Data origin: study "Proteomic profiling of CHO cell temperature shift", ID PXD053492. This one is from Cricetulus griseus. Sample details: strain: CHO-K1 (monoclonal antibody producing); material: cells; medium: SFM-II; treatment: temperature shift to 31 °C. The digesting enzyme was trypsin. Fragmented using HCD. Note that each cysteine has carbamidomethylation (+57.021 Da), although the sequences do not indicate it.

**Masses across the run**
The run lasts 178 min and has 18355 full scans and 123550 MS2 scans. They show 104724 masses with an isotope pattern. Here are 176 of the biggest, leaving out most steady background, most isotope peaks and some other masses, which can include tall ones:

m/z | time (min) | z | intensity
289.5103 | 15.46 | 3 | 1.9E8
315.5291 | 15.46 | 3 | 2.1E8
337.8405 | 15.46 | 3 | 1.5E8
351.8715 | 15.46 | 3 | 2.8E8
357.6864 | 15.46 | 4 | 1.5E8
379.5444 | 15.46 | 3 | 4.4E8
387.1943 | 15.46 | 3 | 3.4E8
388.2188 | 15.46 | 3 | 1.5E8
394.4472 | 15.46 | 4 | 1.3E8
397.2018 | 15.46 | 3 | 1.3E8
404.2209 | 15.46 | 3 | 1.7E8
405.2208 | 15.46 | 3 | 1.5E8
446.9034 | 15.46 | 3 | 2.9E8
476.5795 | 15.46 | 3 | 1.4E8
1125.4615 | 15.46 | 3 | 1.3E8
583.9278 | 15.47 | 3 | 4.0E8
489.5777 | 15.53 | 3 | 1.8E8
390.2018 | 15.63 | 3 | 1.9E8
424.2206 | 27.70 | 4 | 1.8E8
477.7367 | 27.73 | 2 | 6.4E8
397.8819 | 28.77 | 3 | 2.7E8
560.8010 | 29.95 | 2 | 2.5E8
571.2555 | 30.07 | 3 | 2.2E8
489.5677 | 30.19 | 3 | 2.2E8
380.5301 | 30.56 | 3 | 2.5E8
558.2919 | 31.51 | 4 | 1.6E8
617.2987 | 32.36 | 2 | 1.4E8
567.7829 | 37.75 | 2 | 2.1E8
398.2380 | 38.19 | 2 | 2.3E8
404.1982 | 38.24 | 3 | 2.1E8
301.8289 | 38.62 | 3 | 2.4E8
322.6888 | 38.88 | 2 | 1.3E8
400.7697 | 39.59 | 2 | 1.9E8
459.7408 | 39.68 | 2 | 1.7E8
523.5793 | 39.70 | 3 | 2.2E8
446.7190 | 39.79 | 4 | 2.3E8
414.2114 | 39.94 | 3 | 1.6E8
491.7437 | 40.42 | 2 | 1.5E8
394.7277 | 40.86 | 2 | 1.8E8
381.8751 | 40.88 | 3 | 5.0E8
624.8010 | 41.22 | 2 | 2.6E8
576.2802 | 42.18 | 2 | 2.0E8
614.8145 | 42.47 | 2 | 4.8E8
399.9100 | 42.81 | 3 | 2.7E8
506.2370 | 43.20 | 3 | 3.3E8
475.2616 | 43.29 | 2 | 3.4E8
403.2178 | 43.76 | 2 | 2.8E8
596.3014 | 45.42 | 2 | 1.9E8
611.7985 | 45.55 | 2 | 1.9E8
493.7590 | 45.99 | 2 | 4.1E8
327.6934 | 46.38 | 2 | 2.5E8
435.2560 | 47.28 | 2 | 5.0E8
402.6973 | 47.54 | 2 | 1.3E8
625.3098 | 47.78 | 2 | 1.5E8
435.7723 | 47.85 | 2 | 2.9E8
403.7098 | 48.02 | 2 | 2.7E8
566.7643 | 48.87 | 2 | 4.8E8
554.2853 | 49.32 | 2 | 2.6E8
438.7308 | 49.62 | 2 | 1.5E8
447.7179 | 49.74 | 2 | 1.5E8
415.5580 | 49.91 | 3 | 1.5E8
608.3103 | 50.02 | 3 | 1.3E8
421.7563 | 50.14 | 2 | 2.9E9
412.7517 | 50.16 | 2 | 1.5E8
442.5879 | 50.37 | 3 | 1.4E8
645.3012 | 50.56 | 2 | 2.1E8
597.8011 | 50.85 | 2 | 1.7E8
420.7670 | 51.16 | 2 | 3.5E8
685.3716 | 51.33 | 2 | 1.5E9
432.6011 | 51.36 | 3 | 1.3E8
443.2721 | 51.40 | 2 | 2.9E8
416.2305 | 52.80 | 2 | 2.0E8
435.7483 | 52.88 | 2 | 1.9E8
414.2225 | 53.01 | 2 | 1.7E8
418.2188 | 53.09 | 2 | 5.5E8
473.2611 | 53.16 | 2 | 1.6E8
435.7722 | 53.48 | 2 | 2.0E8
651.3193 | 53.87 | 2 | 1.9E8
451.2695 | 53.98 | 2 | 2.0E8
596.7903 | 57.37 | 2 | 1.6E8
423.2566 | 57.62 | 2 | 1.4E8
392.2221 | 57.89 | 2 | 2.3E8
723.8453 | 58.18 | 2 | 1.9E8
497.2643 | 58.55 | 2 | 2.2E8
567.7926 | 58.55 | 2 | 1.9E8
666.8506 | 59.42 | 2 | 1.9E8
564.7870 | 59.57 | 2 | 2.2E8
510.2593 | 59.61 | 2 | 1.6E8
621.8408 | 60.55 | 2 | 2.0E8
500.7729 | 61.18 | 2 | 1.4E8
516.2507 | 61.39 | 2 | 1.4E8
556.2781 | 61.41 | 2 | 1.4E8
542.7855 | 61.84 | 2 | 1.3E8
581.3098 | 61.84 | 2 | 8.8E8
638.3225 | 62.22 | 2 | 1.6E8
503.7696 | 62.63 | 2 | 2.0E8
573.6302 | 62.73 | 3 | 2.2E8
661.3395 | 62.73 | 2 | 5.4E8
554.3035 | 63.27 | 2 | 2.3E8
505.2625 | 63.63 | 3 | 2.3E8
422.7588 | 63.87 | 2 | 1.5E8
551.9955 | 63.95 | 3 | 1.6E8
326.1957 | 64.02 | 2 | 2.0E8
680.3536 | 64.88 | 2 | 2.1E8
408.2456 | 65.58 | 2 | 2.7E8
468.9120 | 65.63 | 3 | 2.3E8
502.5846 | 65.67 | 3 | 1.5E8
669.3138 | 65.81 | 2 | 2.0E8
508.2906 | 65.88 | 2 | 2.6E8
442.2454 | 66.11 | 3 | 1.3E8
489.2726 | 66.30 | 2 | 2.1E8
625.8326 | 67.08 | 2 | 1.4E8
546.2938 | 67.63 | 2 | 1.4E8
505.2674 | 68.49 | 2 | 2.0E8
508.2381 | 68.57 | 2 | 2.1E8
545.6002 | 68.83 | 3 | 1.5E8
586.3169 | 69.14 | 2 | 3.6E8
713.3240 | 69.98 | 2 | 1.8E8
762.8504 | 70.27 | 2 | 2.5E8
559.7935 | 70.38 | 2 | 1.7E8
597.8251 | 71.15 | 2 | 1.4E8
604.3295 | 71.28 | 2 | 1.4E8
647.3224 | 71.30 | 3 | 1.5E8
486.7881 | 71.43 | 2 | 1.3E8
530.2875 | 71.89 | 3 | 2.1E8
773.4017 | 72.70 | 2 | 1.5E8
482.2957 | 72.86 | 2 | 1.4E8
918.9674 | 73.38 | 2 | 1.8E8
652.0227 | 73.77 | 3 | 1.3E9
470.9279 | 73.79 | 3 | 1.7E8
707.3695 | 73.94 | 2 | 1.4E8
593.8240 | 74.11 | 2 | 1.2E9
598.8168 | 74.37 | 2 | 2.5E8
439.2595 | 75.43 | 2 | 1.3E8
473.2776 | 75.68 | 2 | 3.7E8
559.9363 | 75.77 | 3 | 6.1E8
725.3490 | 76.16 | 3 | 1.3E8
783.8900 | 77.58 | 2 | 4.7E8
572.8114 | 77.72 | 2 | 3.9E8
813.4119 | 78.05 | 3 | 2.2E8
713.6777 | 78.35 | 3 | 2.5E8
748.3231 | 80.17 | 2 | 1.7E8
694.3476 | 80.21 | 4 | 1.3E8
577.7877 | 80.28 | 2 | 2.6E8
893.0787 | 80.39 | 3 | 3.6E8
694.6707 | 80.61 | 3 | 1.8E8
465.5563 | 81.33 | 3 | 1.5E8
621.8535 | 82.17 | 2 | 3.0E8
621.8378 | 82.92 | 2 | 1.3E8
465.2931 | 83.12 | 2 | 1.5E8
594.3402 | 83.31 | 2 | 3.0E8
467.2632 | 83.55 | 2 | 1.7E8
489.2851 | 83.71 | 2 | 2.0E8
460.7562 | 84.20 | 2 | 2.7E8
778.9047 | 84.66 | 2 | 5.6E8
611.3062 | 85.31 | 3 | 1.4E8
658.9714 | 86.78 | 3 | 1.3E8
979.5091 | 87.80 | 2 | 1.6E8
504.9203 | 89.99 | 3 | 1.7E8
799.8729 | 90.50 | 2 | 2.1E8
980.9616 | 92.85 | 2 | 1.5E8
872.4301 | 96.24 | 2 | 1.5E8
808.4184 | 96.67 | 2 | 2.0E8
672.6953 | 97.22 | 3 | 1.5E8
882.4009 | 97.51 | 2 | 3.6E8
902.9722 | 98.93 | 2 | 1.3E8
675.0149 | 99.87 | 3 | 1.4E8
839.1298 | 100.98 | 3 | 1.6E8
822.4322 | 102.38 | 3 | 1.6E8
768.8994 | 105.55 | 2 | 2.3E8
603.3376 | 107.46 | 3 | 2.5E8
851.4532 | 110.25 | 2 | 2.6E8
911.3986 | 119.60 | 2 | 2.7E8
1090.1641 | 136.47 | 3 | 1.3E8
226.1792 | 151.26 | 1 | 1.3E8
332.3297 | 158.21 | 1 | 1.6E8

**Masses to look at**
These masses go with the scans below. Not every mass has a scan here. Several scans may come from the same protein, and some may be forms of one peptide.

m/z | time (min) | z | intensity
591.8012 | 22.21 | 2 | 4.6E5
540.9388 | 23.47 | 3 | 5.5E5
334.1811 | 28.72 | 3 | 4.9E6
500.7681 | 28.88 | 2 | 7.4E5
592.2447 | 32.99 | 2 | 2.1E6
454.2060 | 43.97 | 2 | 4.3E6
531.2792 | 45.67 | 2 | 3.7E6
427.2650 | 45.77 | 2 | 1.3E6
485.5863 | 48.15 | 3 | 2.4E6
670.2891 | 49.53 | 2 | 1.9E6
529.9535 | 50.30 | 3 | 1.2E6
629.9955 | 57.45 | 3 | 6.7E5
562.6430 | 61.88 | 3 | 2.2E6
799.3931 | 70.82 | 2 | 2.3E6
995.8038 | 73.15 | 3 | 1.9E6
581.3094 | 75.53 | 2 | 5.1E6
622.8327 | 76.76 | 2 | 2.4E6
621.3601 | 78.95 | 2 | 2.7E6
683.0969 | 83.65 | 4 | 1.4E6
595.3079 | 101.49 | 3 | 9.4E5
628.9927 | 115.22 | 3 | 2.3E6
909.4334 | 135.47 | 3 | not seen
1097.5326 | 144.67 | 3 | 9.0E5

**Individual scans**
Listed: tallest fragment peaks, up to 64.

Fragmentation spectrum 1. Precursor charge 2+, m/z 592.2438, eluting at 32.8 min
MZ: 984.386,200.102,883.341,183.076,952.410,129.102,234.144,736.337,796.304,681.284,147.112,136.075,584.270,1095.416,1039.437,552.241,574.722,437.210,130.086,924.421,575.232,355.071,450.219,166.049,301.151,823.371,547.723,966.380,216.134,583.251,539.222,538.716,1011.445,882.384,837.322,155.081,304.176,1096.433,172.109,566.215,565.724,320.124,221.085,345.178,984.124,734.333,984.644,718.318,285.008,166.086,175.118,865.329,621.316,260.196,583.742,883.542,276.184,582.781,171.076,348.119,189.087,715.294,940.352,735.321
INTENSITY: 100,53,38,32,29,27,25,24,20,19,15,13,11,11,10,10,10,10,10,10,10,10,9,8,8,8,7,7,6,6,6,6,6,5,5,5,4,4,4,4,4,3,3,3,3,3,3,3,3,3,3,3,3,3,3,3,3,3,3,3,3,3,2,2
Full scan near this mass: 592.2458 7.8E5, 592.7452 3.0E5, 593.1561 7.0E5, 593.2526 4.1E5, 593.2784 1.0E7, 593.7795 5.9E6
Assignment: AQTSDEDRDF
Conf.: very high, 99%
Competing matches: -
From: SRA stem-loop-interacting RNA-binding protein, mitochondrial isoform X1 (Slirp, A0A9J7JPW5)
Fragment annotation:
y1	166.086
y3	437.210
y4	552.241
y5	681.284
y6	796.304
y7	883.341
y8	984.386
b2	200.102
b3	301.151
y7-H2O	865.329
y8-H2O	966.380
y9-NH3	1095.416
y9-H2O++	547.723
b2-NH3	183.076
a2	172.109
int(TS-H2O)	171.076
int(TS)	189.087

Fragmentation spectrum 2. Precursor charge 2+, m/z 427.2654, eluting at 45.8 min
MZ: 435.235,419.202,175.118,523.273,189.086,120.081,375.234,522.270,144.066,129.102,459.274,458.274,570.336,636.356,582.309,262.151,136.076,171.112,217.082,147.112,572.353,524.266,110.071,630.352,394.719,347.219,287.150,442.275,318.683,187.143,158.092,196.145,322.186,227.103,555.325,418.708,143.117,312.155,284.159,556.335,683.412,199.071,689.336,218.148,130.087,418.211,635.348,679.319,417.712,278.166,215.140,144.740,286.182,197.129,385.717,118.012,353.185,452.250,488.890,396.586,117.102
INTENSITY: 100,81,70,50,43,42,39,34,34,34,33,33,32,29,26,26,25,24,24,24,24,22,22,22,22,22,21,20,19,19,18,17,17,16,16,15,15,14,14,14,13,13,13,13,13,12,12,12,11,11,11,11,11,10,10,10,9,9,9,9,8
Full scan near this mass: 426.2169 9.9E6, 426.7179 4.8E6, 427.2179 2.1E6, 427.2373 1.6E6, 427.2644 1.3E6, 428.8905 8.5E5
Assignment: AVLQAVPR
Conf.: high, 90%
Competing matches: -
From: Alpha-N-acetylglucosaminidase (Naglu, G3HLX3)
Fragment annotation:
y1	175.118
y4	442.275
y5	570.336
y6	683.412
b2	171.112
y1-NH3	158.092
a2	143.117

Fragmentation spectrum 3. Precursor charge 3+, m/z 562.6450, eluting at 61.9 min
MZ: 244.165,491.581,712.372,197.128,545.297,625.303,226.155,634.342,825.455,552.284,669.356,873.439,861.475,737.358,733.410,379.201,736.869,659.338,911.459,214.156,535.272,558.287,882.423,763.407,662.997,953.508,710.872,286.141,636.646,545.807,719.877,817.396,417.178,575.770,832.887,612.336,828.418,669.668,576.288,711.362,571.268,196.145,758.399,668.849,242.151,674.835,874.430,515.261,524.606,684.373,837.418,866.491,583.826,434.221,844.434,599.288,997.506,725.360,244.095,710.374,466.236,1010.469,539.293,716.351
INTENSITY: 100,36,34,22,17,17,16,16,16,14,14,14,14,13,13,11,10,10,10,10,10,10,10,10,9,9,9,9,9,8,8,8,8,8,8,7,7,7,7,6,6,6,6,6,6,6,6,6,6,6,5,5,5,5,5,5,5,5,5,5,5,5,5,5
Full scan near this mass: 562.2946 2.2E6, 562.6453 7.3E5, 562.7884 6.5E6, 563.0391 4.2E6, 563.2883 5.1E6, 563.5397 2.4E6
Assignment: RPNSGSLIQVVTTEGK
Conf.: high, 90%
Competing matches: -
From: Dihydropteridine reductase (Qdpr, G3HR10)
Fragment annotation:
y4	434.221
y5	535.272
y6	634.342
y7	733.410
y8	861.475
b6	599.288
b7	712.372
b8	825.455
b9	953.508
y8-NH3	844.434
a7	684.373

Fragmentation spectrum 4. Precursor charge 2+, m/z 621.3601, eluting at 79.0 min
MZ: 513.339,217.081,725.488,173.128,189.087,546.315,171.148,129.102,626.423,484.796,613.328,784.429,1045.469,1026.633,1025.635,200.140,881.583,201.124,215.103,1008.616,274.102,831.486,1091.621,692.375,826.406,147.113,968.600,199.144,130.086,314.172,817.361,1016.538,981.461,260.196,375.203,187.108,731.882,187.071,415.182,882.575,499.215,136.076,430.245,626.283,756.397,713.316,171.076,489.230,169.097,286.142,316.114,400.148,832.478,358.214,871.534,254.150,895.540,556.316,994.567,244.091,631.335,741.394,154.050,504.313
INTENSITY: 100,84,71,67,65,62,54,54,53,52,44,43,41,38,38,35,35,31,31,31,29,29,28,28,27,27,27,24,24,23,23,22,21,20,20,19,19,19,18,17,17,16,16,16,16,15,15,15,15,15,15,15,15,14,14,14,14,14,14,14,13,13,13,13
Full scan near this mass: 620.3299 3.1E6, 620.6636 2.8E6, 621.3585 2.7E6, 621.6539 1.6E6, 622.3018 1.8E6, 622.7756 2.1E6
Assignment: SEGSGVVLPGVLK
Conf.: very high, 99%
Competing matches: -
From: DNA mismatch repair protein (Msh6, A0A9J7JJD7)
Fragment annotation:
y1	147.113
y2	260.196
y5	513.339
y6	626.423
y7	725.488
y9	881.583
y11	1025.635
b2	217.081
b3	274.102
y1-H2O	129.102
y1-NH3	130.086
y11-NH3	1008.616
y11-H2O++	504.313
b5-H2O	400.148
b6-H2O	499.215
a2	189.087
int(PGV)	254.150
y11 isotope	1026.633

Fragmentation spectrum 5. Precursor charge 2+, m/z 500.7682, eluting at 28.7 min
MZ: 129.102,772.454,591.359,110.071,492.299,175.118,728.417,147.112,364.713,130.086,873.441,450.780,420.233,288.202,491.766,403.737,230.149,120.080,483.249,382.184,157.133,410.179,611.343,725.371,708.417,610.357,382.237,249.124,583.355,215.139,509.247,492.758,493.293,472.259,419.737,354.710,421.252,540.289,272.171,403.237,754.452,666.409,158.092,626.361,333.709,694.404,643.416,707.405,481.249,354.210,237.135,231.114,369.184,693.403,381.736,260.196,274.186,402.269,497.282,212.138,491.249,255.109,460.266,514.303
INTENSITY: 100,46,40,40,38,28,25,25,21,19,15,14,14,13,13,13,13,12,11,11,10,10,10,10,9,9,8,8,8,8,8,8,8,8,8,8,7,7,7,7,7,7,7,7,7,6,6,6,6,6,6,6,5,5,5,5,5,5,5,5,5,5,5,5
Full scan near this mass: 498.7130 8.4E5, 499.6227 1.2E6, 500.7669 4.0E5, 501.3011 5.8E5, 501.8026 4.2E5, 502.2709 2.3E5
Assignment: GSQHVAFVR
Conf.: very high, 99%
Competing matches: -
From: SRA stem-loop-interacting RNA-binding protein, mitochondrial isoform X1 (Slirp, A0A9J7JPW5)
Fragment annotation:
y1	175.118
y2	274.186
y3	421.252
y4	492.299
y5	591.359
y6	728.417
y6++	364.713
y8++	472.259
b4	410.179
b5	509.247
y1-NH3	158.092
y7-NH3++	420.233
b3-H2O	255.109
a4	382.184
a5	481.249
prec-H2O++	491.766
H immonium	110.071
F immonium	120.080

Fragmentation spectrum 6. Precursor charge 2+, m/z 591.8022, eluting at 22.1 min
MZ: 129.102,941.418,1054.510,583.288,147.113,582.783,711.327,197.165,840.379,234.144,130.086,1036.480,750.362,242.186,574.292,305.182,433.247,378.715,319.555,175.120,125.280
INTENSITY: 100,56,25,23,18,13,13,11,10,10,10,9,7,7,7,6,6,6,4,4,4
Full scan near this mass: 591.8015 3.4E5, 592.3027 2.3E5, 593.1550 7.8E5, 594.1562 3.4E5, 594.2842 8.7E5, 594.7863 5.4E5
Assignment: KLTEYDQASK
Conf.: very high, 99%
Competing matches: -
From: Nuclear mitotic apparatus protein 1 (A0A8C2MUW6)
Fragment annotation:
y1	147.113
y2	234.144
y3	305.182
y4	433.247
y6	711.327
y7	840.379
y8	941.418
y9	1054.510
b2	242.186
b6	750.362
b9	1036.480
y1-H2O	129.102
y1-NH3	130.086
prec-NH3++	583.288

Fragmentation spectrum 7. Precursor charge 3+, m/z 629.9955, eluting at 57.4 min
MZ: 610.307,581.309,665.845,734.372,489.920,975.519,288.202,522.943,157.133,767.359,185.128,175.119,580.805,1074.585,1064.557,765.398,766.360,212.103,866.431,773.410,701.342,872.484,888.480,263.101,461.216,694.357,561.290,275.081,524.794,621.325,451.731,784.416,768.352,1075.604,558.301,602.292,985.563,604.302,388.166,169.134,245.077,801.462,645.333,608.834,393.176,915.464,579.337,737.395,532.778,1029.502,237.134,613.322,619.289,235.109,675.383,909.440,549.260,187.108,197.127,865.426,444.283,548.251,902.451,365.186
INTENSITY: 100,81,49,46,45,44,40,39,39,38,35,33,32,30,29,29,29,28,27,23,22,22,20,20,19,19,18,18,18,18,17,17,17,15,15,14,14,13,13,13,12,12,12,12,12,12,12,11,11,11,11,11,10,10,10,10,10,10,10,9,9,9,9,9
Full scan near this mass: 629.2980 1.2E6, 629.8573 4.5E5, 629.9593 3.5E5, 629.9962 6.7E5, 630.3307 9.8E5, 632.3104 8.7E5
Assignment: not identified

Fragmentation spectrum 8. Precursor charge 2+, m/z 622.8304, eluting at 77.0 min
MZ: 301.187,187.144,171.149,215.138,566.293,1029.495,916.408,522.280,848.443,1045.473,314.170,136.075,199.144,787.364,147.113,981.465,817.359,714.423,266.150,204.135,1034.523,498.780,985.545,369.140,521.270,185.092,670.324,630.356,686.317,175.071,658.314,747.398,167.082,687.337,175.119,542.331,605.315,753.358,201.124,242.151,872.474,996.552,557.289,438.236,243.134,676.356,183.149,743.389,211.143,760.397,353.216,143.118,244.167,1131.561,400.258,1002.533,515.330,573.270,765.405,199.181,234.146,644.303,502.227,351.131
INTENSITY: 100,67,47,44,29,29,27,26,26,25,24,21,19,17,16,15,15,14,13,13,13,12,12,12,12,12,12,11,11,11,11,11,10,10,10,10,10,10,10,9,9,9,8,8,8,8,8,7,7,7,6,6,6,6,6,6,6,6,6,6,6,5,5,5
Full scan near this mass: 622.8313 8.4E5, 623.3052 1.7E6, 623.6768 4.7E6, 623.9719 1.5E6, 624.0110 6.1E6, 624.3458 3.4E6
Assignment: IPWTAATSELR
Conf.: high, 90%
Competing matches: -
From: SRA stem-loop-interacting RNA-binding protein, mitochondrial isoform X1 (Slirp, A0A9J7JPW5)
Fragment annotation:
y1	175.119
y5	605.315
y6	676.356
y7	747.398
y8	848.443
y9	1034.523
y10	1131.561
y10++	566.293
b2	211.143
y10-H2O++	557.289
a2	183.149

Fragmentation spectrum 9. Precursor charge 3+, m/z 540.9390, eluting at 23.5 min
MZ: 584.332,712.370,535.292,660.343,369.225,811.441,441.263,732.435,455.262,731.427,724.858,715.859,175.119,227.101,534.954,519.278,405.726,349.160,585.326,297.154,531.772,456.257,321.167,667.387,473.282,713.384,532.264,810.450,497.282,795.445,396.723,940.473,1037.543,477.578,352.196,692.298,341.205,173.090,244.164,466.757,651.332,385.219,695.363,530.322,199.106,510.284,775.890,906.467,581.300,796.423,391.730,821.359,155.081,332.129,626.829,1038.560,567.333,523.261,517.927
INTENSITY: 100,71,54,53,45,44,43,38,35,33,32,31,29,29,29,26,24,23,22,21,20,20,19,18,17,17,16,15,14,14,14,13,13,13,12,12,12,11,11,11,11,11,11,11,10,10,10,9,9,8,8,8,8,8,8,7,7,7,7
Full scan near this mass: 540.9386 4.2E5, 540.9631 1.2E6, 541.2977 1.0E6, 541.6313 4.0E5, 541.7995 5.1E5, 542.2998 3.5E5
Assignment: ATEGTTQHQHLLER
Conf.: very high, 99%
Competing matches: -
From: DNA-directed RNA polymerase (I79_009193, G3HF40)
Fragment annotation:
y1	175.119
y4	530.322
y5	667.387
y6	795.445
y7++	466.757
y9++	581.300
y11++	660.343
y12++	724.858
b2	173.090
y11-H2O++	651.332
y12-H2O++	715.859
b2-H2O	155.081

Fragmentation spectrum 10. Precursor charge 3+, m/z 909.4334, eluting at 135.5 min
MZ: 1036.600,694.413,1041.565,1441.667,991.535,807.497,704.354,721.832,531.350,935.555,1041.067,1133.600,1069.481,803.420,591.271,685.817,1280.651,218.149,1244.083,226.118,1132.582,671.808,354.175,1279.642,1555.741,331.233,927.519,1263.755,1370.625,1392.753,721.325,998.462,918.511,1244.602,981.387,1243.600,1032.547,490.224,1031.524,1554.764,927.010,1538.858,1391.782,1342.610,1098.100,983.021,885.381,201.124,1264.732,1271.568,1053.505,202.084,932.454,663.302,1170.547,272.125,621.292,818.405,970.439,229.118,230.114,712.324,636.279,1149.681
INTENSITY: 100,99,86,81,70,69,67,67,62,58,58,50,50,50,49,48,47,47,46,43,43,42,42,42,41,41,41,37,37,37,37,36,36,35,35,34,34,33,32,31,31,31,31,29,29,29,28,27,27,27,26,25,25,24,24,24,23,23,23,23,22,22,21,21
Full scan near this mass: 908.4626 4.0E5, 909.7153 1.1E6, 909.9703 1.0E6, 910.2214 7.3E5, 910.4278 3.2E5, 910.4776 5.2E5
Assignment: QMMEEGFQPQQLFTDLVLTGEER
Conf.: high, 90%
Competing matches: -
From: DNA-directed RNA polymerase (I79_009193, G3HF40)
Fragment annotation:
y4	490.224
y5	591.271
y6	704.354
y7	803.420
y9	1031.524
y10	1132.582
y11	1279.642
y12	1392.753
b8	981.387
y11 isotope	1280.651
Probable second peptide in the scan: VSDDTVMHLATAEALVEADKFQNLTQLYSLLAK [z=4] - y2 218.149, y3 331.233, y5 531.350, y6 694.413, y7 807.497, y8 935.555, b9 998.462, y9 1036.600, y10 1149.681, b11 1170.547, b13 1370.625, y12 1391.782, b14 1441.667, y13 1538.858

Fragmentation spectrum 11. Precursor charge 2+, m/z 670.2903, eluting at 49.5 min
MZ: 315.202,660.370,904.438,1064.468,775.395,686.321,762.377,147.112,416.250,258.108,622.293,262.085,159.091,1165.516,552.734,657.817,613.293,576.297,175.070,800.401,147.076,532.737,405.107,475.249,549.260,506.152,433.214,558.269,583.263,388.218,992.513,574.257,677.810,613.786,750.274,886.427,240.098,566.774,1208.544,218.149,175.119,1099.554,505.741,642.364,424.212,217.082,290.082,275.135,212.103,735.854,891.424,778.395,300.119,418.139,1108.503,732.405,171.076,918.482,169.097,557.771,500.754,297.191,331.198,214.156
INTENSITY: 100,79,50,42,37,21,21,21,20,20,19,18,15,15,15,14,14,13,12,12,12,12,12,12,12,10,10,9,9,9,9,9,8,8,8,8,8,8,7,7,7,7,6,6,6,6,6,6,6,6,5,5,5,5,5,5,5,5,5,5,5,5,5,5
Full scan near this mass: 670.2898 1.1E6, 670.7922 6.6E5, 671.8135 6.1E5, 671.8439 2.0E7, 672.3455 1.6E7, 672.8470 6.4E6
Assignment: SSTCEDPFTPAK
Conf.: very high, 99%
Competing matches: -
From: Nuclear pore complex protein Nup153 (Nup153, A0A8C2MQX2)
Fragment annotation:
y1	147.112
y2	218.149
y3	315.202
y4	416.250
y6	660.370
y7	775.395
y8	904.438
y9	1064.468
y9++	532.737
y10	1165.516
y10++	583.263
b2	175.070
y3-H2O	297.191
y6-H2O	642.364
y8-H2O	886.427
y10-H2O++	574.257
b3-H2O	258.108
b4-H2O	418.139
a2	147.076
int(PA)	169.097
int(TC)	262.085
int(CE)	290.082
int(CED)	405.107
int(TCED)	506.152
Probable second peptide in the scan: RIEHNQSYSQAGVTDTEWTSGPSK [z=4] - y3 331.198, y4 388.218, y5 475.249, y6 576.297, y7 762.377, b6 778.395, y8 891.424, y11 1208.544

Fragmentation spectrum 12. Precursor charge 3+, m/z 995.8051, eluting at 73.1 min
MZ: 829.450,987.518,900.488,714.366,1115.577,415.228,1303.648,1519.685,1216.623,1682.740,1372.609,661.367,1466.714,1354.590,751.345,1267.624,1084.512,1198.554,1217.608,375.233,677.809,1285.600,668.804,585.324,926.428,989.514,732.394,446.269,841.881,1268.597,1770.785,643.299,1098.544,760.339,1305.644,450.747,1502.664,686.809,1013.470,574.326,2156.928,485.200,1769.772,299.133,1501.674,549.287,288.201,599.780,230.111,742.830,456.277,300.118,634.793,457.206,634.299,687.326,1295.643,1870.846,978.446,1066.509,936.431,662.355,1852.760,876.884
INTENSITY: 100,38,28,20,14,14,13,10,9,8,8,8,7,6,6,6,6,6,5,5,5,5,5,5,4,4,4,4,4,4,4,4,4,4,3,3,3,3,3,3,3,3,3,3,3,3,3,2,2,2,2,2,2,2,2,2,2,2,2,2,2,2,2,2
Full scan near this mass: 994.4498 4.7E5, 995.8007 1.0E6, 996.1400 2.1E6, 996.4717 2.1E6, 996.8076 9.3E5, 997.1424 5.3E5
Assignment: KLDVEEPDSANSSFYSTQSAPASQASLR
Conf.: very high, 99%
Competing matches: -
From: Nuclear mitotic apparatus protein 1 (A0A8C2MUW6)
Fragment annotation:
y2	288.201
y3	375.233
y4	446.269
y5	574.326
y6	661.367
y7	732.394
y8	829.450
y8++	415.228
y9	900.488
y9++	450.747
y10	987.518
y11	1115.577
y12	1216.623
y13	1303.648
y14	1466.714
b4	456.277
b5	585.324
b6	714.366
b9	1013.470
b10	1084.512
b11	1198.554
b11++	599.780
b12	1285.600
b12++	643.299
b13	1372.609
b13++	686.809
b14	1519.685
b14++	760.339
b15	1682.740
b15++	841.881
b16	1769.772
b17	1870.846
b20	2156.928
y11-NH3	1098.544
y11-H2O++	549.287
y19-NH3++	978.446
b10-H2O	1066.509
b12-H2O++	634.299
b12-NH3++	634.793
b13-H2O	1354.590
b13-H2O++	677.809
b14-H2O	1501.674
b14-NH3	1502.664
b14-H2O++	751.345
b16-NH3++	876.884
int(TQ)	230.111
int(PDS)	300.118
int(SSFY)	485.200
b16 isotope	1770.785

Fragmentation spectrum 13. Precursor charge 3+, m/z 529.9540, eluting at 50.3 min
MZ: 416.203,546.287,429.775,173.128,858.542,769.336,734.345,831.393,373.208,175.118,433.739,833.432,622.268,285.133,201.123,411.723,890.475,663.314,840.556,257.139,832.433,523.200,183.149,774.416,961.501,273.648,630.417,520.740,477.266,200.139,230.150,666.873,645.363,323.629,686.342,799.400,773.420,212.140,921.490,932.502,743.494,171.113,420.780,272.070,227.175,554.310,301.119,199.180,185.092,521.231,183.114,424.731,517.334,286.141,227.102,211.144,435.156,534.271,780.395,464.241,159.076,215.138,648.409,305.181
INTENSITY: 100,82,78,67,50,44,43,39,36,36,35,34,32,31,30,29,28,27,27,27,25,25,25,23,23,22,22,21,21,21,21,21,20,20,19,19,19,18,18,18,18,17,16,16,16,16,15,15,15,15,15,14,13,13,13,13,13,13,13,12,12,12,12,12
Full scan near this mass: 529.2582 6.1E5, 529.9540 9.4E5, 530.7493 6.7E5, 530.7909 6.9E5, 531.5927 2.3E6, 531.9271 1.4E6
Assignment: GTPSSLLVSTVPHHR
Conf.: moderate, 80%
Competing matches: other, very low, 20%
From: Myotubularin-related protein 5 (I79_017756, G3I2W1), if the peptide is right
Fragment annotation:
y1	175.118
y4	546.287
y4++	273.648
y5	645.363
y7	833.432
y8	932.502
y12++	666.873
y13+++	477.266
b2	159.076

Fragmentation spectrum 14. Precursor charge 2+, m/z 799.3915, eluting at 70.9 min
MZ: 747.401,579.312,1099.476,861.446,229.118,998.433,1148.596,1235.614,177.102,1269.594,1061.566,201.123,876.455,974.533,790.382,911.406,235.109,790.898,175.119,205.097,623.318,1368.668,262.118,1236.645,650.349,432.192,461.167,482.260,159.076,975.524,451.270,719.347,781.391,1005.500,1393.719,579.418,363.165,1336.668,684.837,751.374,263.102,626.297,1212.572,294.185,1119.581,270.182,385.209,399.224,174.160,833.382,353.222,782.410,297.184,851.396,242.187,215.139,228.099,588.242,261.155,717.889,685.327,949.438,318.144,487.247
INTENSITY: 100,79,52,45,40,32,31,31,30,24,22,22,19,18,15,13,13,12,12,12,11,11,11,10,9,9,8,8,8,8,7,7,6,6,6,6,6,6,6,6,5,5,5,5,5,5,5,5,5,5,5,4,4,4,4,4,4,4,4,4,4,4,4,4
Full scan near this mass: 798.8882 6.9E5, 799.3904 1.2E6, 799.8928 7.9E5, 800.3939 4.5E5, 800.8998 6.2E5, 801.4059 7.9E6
Assignment: GFGTSSSLNPAPSTFK
Conf.: very high, 99%
Competing matches: -
From: Nuclear pore complex protein Nup153 (Nup153, A0A8C2MQX2)
Fragment annotation:
y2	294.185
y4	482.260
y5	579.312
y6	650.349
y7	747.401
y8	861.446
y9	974.533
y10	1061.566
y11	1148.596
y12	1235.614
y13	1336.668
y14	1393.719
b2	205.097
b3	262.118
b4	363.165
b9	851.396
b5-H2O	432.192
b8-H2O	719.347
b9-H2O	833.382
a2	177.102
prec-H2O++	790.382
int(GT)	159.076
int(SL)	201.123

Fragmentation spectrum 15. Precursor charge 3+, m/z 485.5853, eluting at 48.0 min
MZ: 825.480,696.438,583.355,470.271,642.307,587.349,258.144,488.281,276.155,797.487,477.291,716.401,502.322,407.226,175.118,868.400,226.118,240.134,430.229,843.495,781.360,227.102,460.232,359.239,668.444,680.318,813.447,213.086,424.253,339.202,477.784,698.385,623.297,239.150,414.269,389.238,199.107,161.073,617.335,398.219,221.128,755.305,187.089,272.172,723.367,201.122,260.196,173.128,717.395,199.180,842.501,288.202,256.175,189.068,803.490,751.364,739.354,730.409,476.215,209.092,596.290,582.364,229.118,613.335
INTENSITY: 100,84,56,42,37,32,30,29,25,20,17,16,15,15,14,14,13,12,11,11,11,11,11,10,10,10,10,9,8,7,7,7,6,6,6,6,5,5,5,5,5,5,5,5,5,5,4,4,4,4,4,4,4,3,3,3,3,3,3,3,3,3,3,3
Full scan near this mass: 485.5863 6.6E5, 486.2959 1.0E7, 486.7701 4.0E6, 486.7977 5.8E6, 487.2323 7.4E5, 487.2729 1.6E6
Assignment: KTEAPDPEVEALR
Conf.: very high, 98%
Competing matches: -
From: Nuclear mitotic apparatus protein 1 (A0A8C2MUW6)
Fragment annotation:
y1	175.118
y2	288.202
y3	359.239
y4	488.281
y5	587.349
y7	813.447
y7++	407.226
b4	430.229
b6	642.307
b7	739.354
b8	868.400
y4-H2O	470.271
y6-H2O	698.385
y7-H2O++	398.219

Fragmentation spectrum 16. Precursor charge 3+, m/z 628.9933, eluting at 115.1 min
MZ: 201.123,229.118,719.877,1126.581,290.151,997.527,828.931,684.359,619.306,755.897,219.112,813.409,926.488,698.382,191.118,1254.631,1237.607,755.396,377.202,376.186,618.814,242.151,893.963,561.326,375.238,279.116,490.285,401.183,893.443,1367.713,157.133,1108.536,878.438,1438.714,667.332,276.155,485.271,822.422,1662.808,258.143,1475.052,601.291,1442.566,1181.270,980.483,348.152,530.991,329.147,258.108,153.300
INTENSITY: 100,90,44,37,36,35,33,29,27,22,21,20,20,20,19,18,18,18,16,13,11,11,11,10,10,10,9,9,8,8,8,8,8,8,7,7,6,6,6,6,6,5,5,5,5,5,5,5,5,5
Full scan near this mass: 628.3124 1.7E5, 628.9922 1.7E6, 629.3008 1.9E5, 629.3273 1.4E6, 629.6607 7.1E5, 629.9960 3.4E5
Assignment: VEFAALQEALDHALTEK
Conf.: very high, 99%
Competing matches: -
From: Nuclear mitotic apparatus protein 1 (A0A8C2MUW6)
Fragment annotation:
y2	276.155
y3	377.202
y4	490.285
y5	561.326
y6	698.382
y7	813.409
y8	926.488
y9	997.527
y10	1126.581
y11	1254.631
y12	1367.713
y12++	684.359
y13++	719.877
y14++	755.396
y15++	828.931
b2	229.118
b3	376.186
y2-H2O	258.143
y11-NH3	1237.607
y11-H2O++	618.814
y11-NH3++	619.306
a2	201.123
int(FA-CO)	191.118
int(FA)	219.112
int(LQ)	242.151
int(QE)	258.108
int(FAA)	290.151
int(QEA)	329.147
int(EFA)	348.152
y14++ isotope	755.897

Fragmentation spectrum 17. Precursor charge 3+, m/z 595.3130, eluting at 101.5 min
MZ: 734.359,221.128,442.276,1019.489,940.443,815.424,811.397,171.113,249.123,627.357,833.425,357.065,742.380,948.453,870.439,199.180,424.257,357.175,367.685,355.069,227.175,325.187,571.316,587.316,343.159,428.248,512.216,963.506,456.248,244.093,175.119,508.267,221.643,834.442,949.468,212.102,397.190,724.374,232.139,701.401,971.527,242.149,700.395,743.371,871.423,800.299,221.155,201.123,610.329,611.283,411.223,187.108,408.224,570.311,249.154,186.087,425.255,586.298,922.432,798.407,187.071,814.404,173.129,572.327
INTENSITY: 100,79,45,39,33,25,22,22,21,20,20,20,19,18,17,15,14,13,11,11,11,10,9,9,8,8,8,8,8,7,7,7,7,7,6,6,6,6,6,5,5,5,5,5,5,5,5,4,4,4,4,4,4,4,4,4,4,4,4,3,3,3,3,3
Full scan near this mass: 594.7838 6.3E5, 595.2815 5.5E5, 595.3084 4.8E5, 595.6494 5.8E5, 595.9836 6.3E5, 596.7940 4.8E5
Assignment: NPLVYLDVGADGQPLGR
Conf.: very high, 99%
Competing matches: -
From: Peptidyl-prolyl cis-trans isomerase (Ppif, G3HHA7)
Fragment annotation:
y1	175.119
y2	232.139
y4	442.276
y4++	221.643
y6	627.357
y7	742.380
y9	870.439
b2	212.102
b3	325.187
b4	424.257
b5	587.316
b6	700.395
b7	815.424
b9	971.527
y4-NH3	425.255
y6-NH3	610.329
y7-H2O	724.374
b7-NH3	798.407
int(GAD)	244.093
int(DVGA)	343.159
Probable second peptide in the scan: GIADVPEWFR [z=2] - b2 171.113, b3 242.149, b4 357.175, y3 508.267, y5 734.359, y6 833.425, y7 948.453, y8 1019.489

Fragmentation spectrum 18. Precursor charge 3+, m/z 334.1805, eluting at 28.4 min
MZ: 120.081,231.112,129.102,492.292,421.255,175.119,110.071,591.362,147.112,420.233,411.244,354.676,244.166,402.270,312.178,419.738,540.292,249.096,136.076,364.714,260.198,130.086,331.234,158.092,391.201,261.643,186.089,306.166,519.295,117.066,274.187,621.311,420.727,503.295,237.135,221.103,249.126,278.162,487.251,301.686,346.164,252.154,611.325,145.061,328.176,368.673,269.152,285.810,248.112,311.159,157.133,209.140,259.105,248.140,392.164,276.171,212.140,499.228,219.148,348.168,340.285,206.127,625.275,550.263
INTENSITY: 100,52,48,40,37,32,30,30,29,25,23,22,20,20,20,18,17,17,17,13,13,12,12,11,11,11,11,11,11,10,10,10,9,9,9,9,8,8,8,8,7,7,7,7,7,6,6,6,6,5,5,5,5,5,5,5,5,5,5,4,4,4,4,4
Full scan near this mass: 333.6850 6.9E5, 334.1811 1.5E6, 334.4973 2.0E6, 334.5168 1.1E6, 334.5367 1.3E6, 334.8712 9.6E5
The same neutral mass as scan 5, at another charge and at about the same time. Recurring here: that scan's y1, y2, y3, y4, y5 and y6++.
Assignment: GSQHVAFVR
Conf.: very high, 99%
Competing matches: -
From: SRA stem-loop-interacting RNA-binding protein, mitochondrial isoform X1 (Slirp, A0A9J7JPW5)
Fragment annotation:
y1	175.119
y2	274.187
y3	421.255
y4	492.292
y5	591.362
y6++	364.714
b2	145.061
y1-NH3	158.092
y7-NH3++	420.233
b4-H2O	392.164
a2	117.066
prec-H2O+++	328.176
H immonium	110.071
F immonium	120.081

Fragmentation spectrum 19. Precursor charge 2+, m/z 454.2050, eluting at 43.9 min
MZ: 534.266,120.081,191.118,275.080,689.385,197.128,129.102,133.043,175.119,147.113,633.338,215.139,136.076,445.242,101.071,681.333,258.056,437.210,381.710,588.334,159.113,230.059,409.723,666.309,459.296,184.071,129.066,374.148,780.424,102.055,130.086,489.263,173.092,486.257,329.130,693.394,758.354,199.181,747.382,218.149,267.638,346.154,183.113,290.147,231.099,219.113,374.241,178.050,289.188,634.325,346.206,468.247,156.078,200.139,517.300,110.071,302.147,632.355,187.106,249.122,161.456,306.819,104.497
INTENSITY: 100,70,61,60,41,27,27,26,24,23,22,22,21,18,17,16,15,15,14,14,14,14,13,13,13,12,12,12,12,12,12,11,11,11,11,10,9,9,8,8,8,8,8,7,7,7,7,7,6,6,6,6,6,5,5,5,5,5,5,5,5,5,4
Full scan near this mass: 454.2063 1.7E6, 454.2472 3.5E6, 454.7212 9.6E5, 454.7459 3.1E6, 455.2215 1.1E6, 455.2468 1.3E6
Assignment: CNVPFDR
Conf.: very high, 99%
Competing matches: -
From: SRA stem-loop-interacting RNA-binding protein, mitochondrial isoform X1 (Slirp, A0A9J7JPW5)
Fragment annotation:
y1	175.119
y2	290.147
y3	437.210
y4	534.266
y4++	267.638
y5	633.338
y6	747.382
b2	275.080
b3	374.148
b2-NH3	258.056
a1	133.043
a3	346.154
F immonium	120.081

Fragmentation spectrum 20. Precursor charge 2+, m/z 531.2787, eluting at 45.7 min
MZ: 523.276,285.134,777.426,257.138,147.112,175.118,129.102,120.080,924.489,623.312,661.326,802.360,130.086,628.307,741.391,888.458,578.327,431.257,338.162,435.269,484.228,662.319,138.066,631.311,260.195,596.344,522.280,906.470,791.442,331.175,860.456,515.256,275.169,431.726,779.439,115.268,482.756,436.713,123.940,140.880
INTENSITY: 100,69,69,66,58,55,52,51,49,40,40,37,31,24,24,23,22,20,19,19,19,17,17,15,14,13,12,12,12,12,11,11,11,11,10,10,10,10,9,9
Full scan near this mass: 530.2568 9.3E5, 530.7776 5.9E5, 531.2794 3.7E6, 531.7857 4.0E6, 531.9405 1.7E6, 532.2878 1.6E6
Assignment: HFAQFGNIK
Conf.: very high, 99%
Competing matches: -
From: SRA stem-loop-interacting RNA-binding protein, mitochondrial isoform X1 (Slirp, A0A9J7JPW5)
Fragment annotation:
y1	147.112
y2	260.195
y4	431.257
y5	578.327
y7	777.426
y8	924.489
b2	285.134
b4	484.228
b7	802.360
y1-H2O	129.102
y1-NH3	130.086
b3-H2O	338.162
a2	257.138
F immonium	120.080

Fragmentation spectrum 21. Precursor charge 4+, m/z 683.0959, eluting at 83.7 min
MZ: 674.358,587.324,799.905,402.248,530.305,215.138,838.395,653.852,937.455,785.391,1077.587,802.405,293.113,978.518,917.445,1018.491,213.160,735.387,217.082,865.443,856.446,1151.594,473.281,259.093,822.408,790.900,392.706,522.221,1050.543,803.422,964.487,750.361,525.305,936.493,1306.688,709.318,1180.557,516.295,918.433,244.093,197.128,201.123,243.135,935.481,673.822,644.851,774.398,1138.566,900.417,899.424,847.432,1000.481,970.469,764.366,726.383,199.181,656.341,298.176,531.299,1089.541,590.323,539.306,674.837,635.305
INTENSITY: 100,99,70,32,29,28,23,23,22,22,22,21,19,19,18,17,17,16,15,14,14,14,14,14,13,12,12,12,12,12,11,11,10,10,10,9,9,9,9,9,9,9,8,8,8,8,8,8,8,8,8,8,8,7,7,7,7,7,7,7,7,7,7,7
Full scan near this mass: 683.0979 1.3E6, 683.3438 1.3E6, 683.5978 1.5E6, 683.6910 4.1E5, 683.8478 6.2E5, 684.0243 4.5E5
Assignment: EEIHKDLLVTGAYEITDQSGGAGGLR
Conf.: very high, 99%
Competing matches: -
From: Transmembrane emp24 domain-containing protein 10 isoform X2 (Tmed10, A0A8C2LUK4)
Fragment annotation:
y4	402.248
y5	473.281
y6	530.305
y7	587.324
y8	674.358
y9	802.405
y10	917.445
y11	1018.491
b2	259.093
b7	865.443
b8	978.518
b9	1077.587
b9++	539.306
b12	1306.688
b12++	653.852
b13++	735.387
b14++	799.905
b15++	856.446
b17++	964.487
y8-H2O	656.341
y9-NH3	785.391
y9-H2O++	392.706
y10-H2O	899.424
y10-NH3	900.417
y11-H2O	1000.481
b7-H2O	847.432
b12-H2O++	644.851
b13-H2O++	726.383
b14-H2O++	790.900
int(IT-H2O)	197.128
int(VT)	201.123
int(LV)	213.160
int(IT)	215.138
int(TD)	217.082
int(EI)	243.135
int(DQ)	244.093
int(YE)	293.113

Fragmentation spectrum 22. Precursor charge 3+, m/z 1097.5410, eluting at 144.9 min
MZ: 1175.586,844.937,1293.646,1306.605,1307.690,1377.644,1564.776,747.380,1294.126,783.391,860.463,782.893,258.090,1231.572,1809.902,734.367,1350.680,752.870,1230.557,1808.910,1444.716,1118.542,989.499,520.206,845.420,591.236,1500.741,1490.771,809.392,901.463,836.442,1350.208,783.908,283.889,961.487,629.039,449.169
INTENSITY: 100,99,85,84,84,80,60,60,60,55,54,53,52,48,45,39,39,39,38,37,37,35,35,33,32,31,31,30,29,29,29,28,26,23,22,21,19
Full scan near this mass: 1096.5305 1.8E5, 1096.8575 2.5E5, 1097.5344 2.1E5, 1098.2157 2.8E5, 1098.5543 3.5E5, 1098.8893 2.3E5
Assignment: EGQSFIYDLDSILPFPCPFNIYVQDALK selected as M+1
Conf.: high, 90%
Competing matches: -
From: Protein N-terminal glutamine amidohydrolase (LOC103158908, A0A3L7IR54)
Fragment annotation:
y7	836.442
y11	1307.690
y12++	734.367
y13	1564.776
y13++	782.893
y15	1808.910
y16++	961.487
y20++	1175.586
y24++	1444.716
y13++ isotope	783.391
y15 isotope	1809.902

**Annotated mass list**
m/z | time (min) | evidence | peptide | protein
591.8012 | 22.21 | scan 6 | KLTEYDQASK | Nuclear mitotic apparatus protein 1 (A0A8C2MUW6)
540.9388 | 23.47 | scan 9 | ATEGTTQHQHLLER | DNA-directed RNA polymerase (G3HF40)
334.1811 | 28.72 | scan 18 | GSQHVAFVR | Slirp
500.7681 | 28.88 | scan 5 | GSQHVAFVR | Slirp
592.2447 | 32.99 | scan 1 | AQTSDEDRDF | Slirp
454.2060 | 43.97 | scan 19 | CNVPFDR | Slirp
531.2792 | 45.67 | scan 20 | HFAQFGNIK | Slirp
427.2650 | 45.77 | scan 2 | AVLQAVPR | Naglu
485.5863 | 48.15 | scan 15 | KTEAPDPEVEALR | Nuclear mitotic apparatus protein 1 (A0A8C2MUW6)
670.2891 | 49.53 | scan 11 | SSTCEDPFTPAK | Nup153
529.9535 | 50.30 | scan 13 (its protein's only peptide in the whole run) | GTPSSLLVSTVPHHR (uncertain) | Myotubularin-related protein 5 (G3I2W1), if the peptide is right (rests on one peptide)
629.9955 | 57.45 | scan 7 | not assigned | -
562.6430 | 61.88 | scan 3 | RPNSGSLIQVVTTEGK | Qdpr
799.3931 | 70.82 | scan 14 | GFGTSSSLNPAPSTFK | Nup153
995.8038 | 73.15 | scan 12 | KLDVEEPDSANSSFYSTQSAPASQASLR | Nuclear mitotic apparatus protein 1 (A0A8C2MUW6)
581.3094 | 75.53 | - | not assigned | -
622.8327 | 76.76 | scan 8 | IPWTAATSELR | Slirp
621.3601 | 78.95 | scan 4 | SEGSGVVLPGVLK | Msh6
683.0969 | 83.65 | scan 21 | EEIHKDLLVTGAYEITDQSGGAGGLR | Tmed10
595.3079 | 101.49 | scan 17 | NPLVYLDVGADGQPLGR | Ppif
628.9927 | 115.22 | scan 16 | VEFAALQEALDHALTEK | Nuclear mitotic apparatus protein 1 (A0A8C2MUW6)
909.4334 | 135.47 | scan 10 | QMMEEGFQPQQLFTDLVLTGEER | DNA-directed RNA polymerase (G3HF40)
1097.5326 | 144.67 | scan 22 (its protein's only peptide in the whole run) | EGQSFIYDLDSILPFPCPFNIYVQDALK selected as M+1 | Protein N-terminal glutamine amidohydrolase (A0A3L7IR54) (rests on one peptide)

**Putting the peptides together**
- Scans 1, 5, 8, 18, 19 and 20: 5 peptides of SRA stem-loop-interacting RNA-binding protein, mitochondrial isoform X1 (Slirp, A0A9J7JPW5). These scans cover residues 16-24, 26-36, 38-46, 48-54 and 108-117 of its 117 residues.
- Scans 6, 12, 15 and 16: 4 peptides of Nuclear mitotic apparatus protein 1 (A0A8C2MUW6). These scans cover residues 1033-1049, 1114-1126, 1557-1566 and 1821-1848 of its 2110 residues.
- Scans 9 and 10: 2 peptides of DNA-directed RNA polymerase (I79_009193, G3HF40). These scans cover residues 290-312 and 641-654 of its 1232 residues.
- Scans 11 and 14: 2 peptides of Nuclear pore complex protein Nup153 (Nup153, A0A8C2MQX2). These scans cover residues 586-597 and 879-894 of its 1466 residues.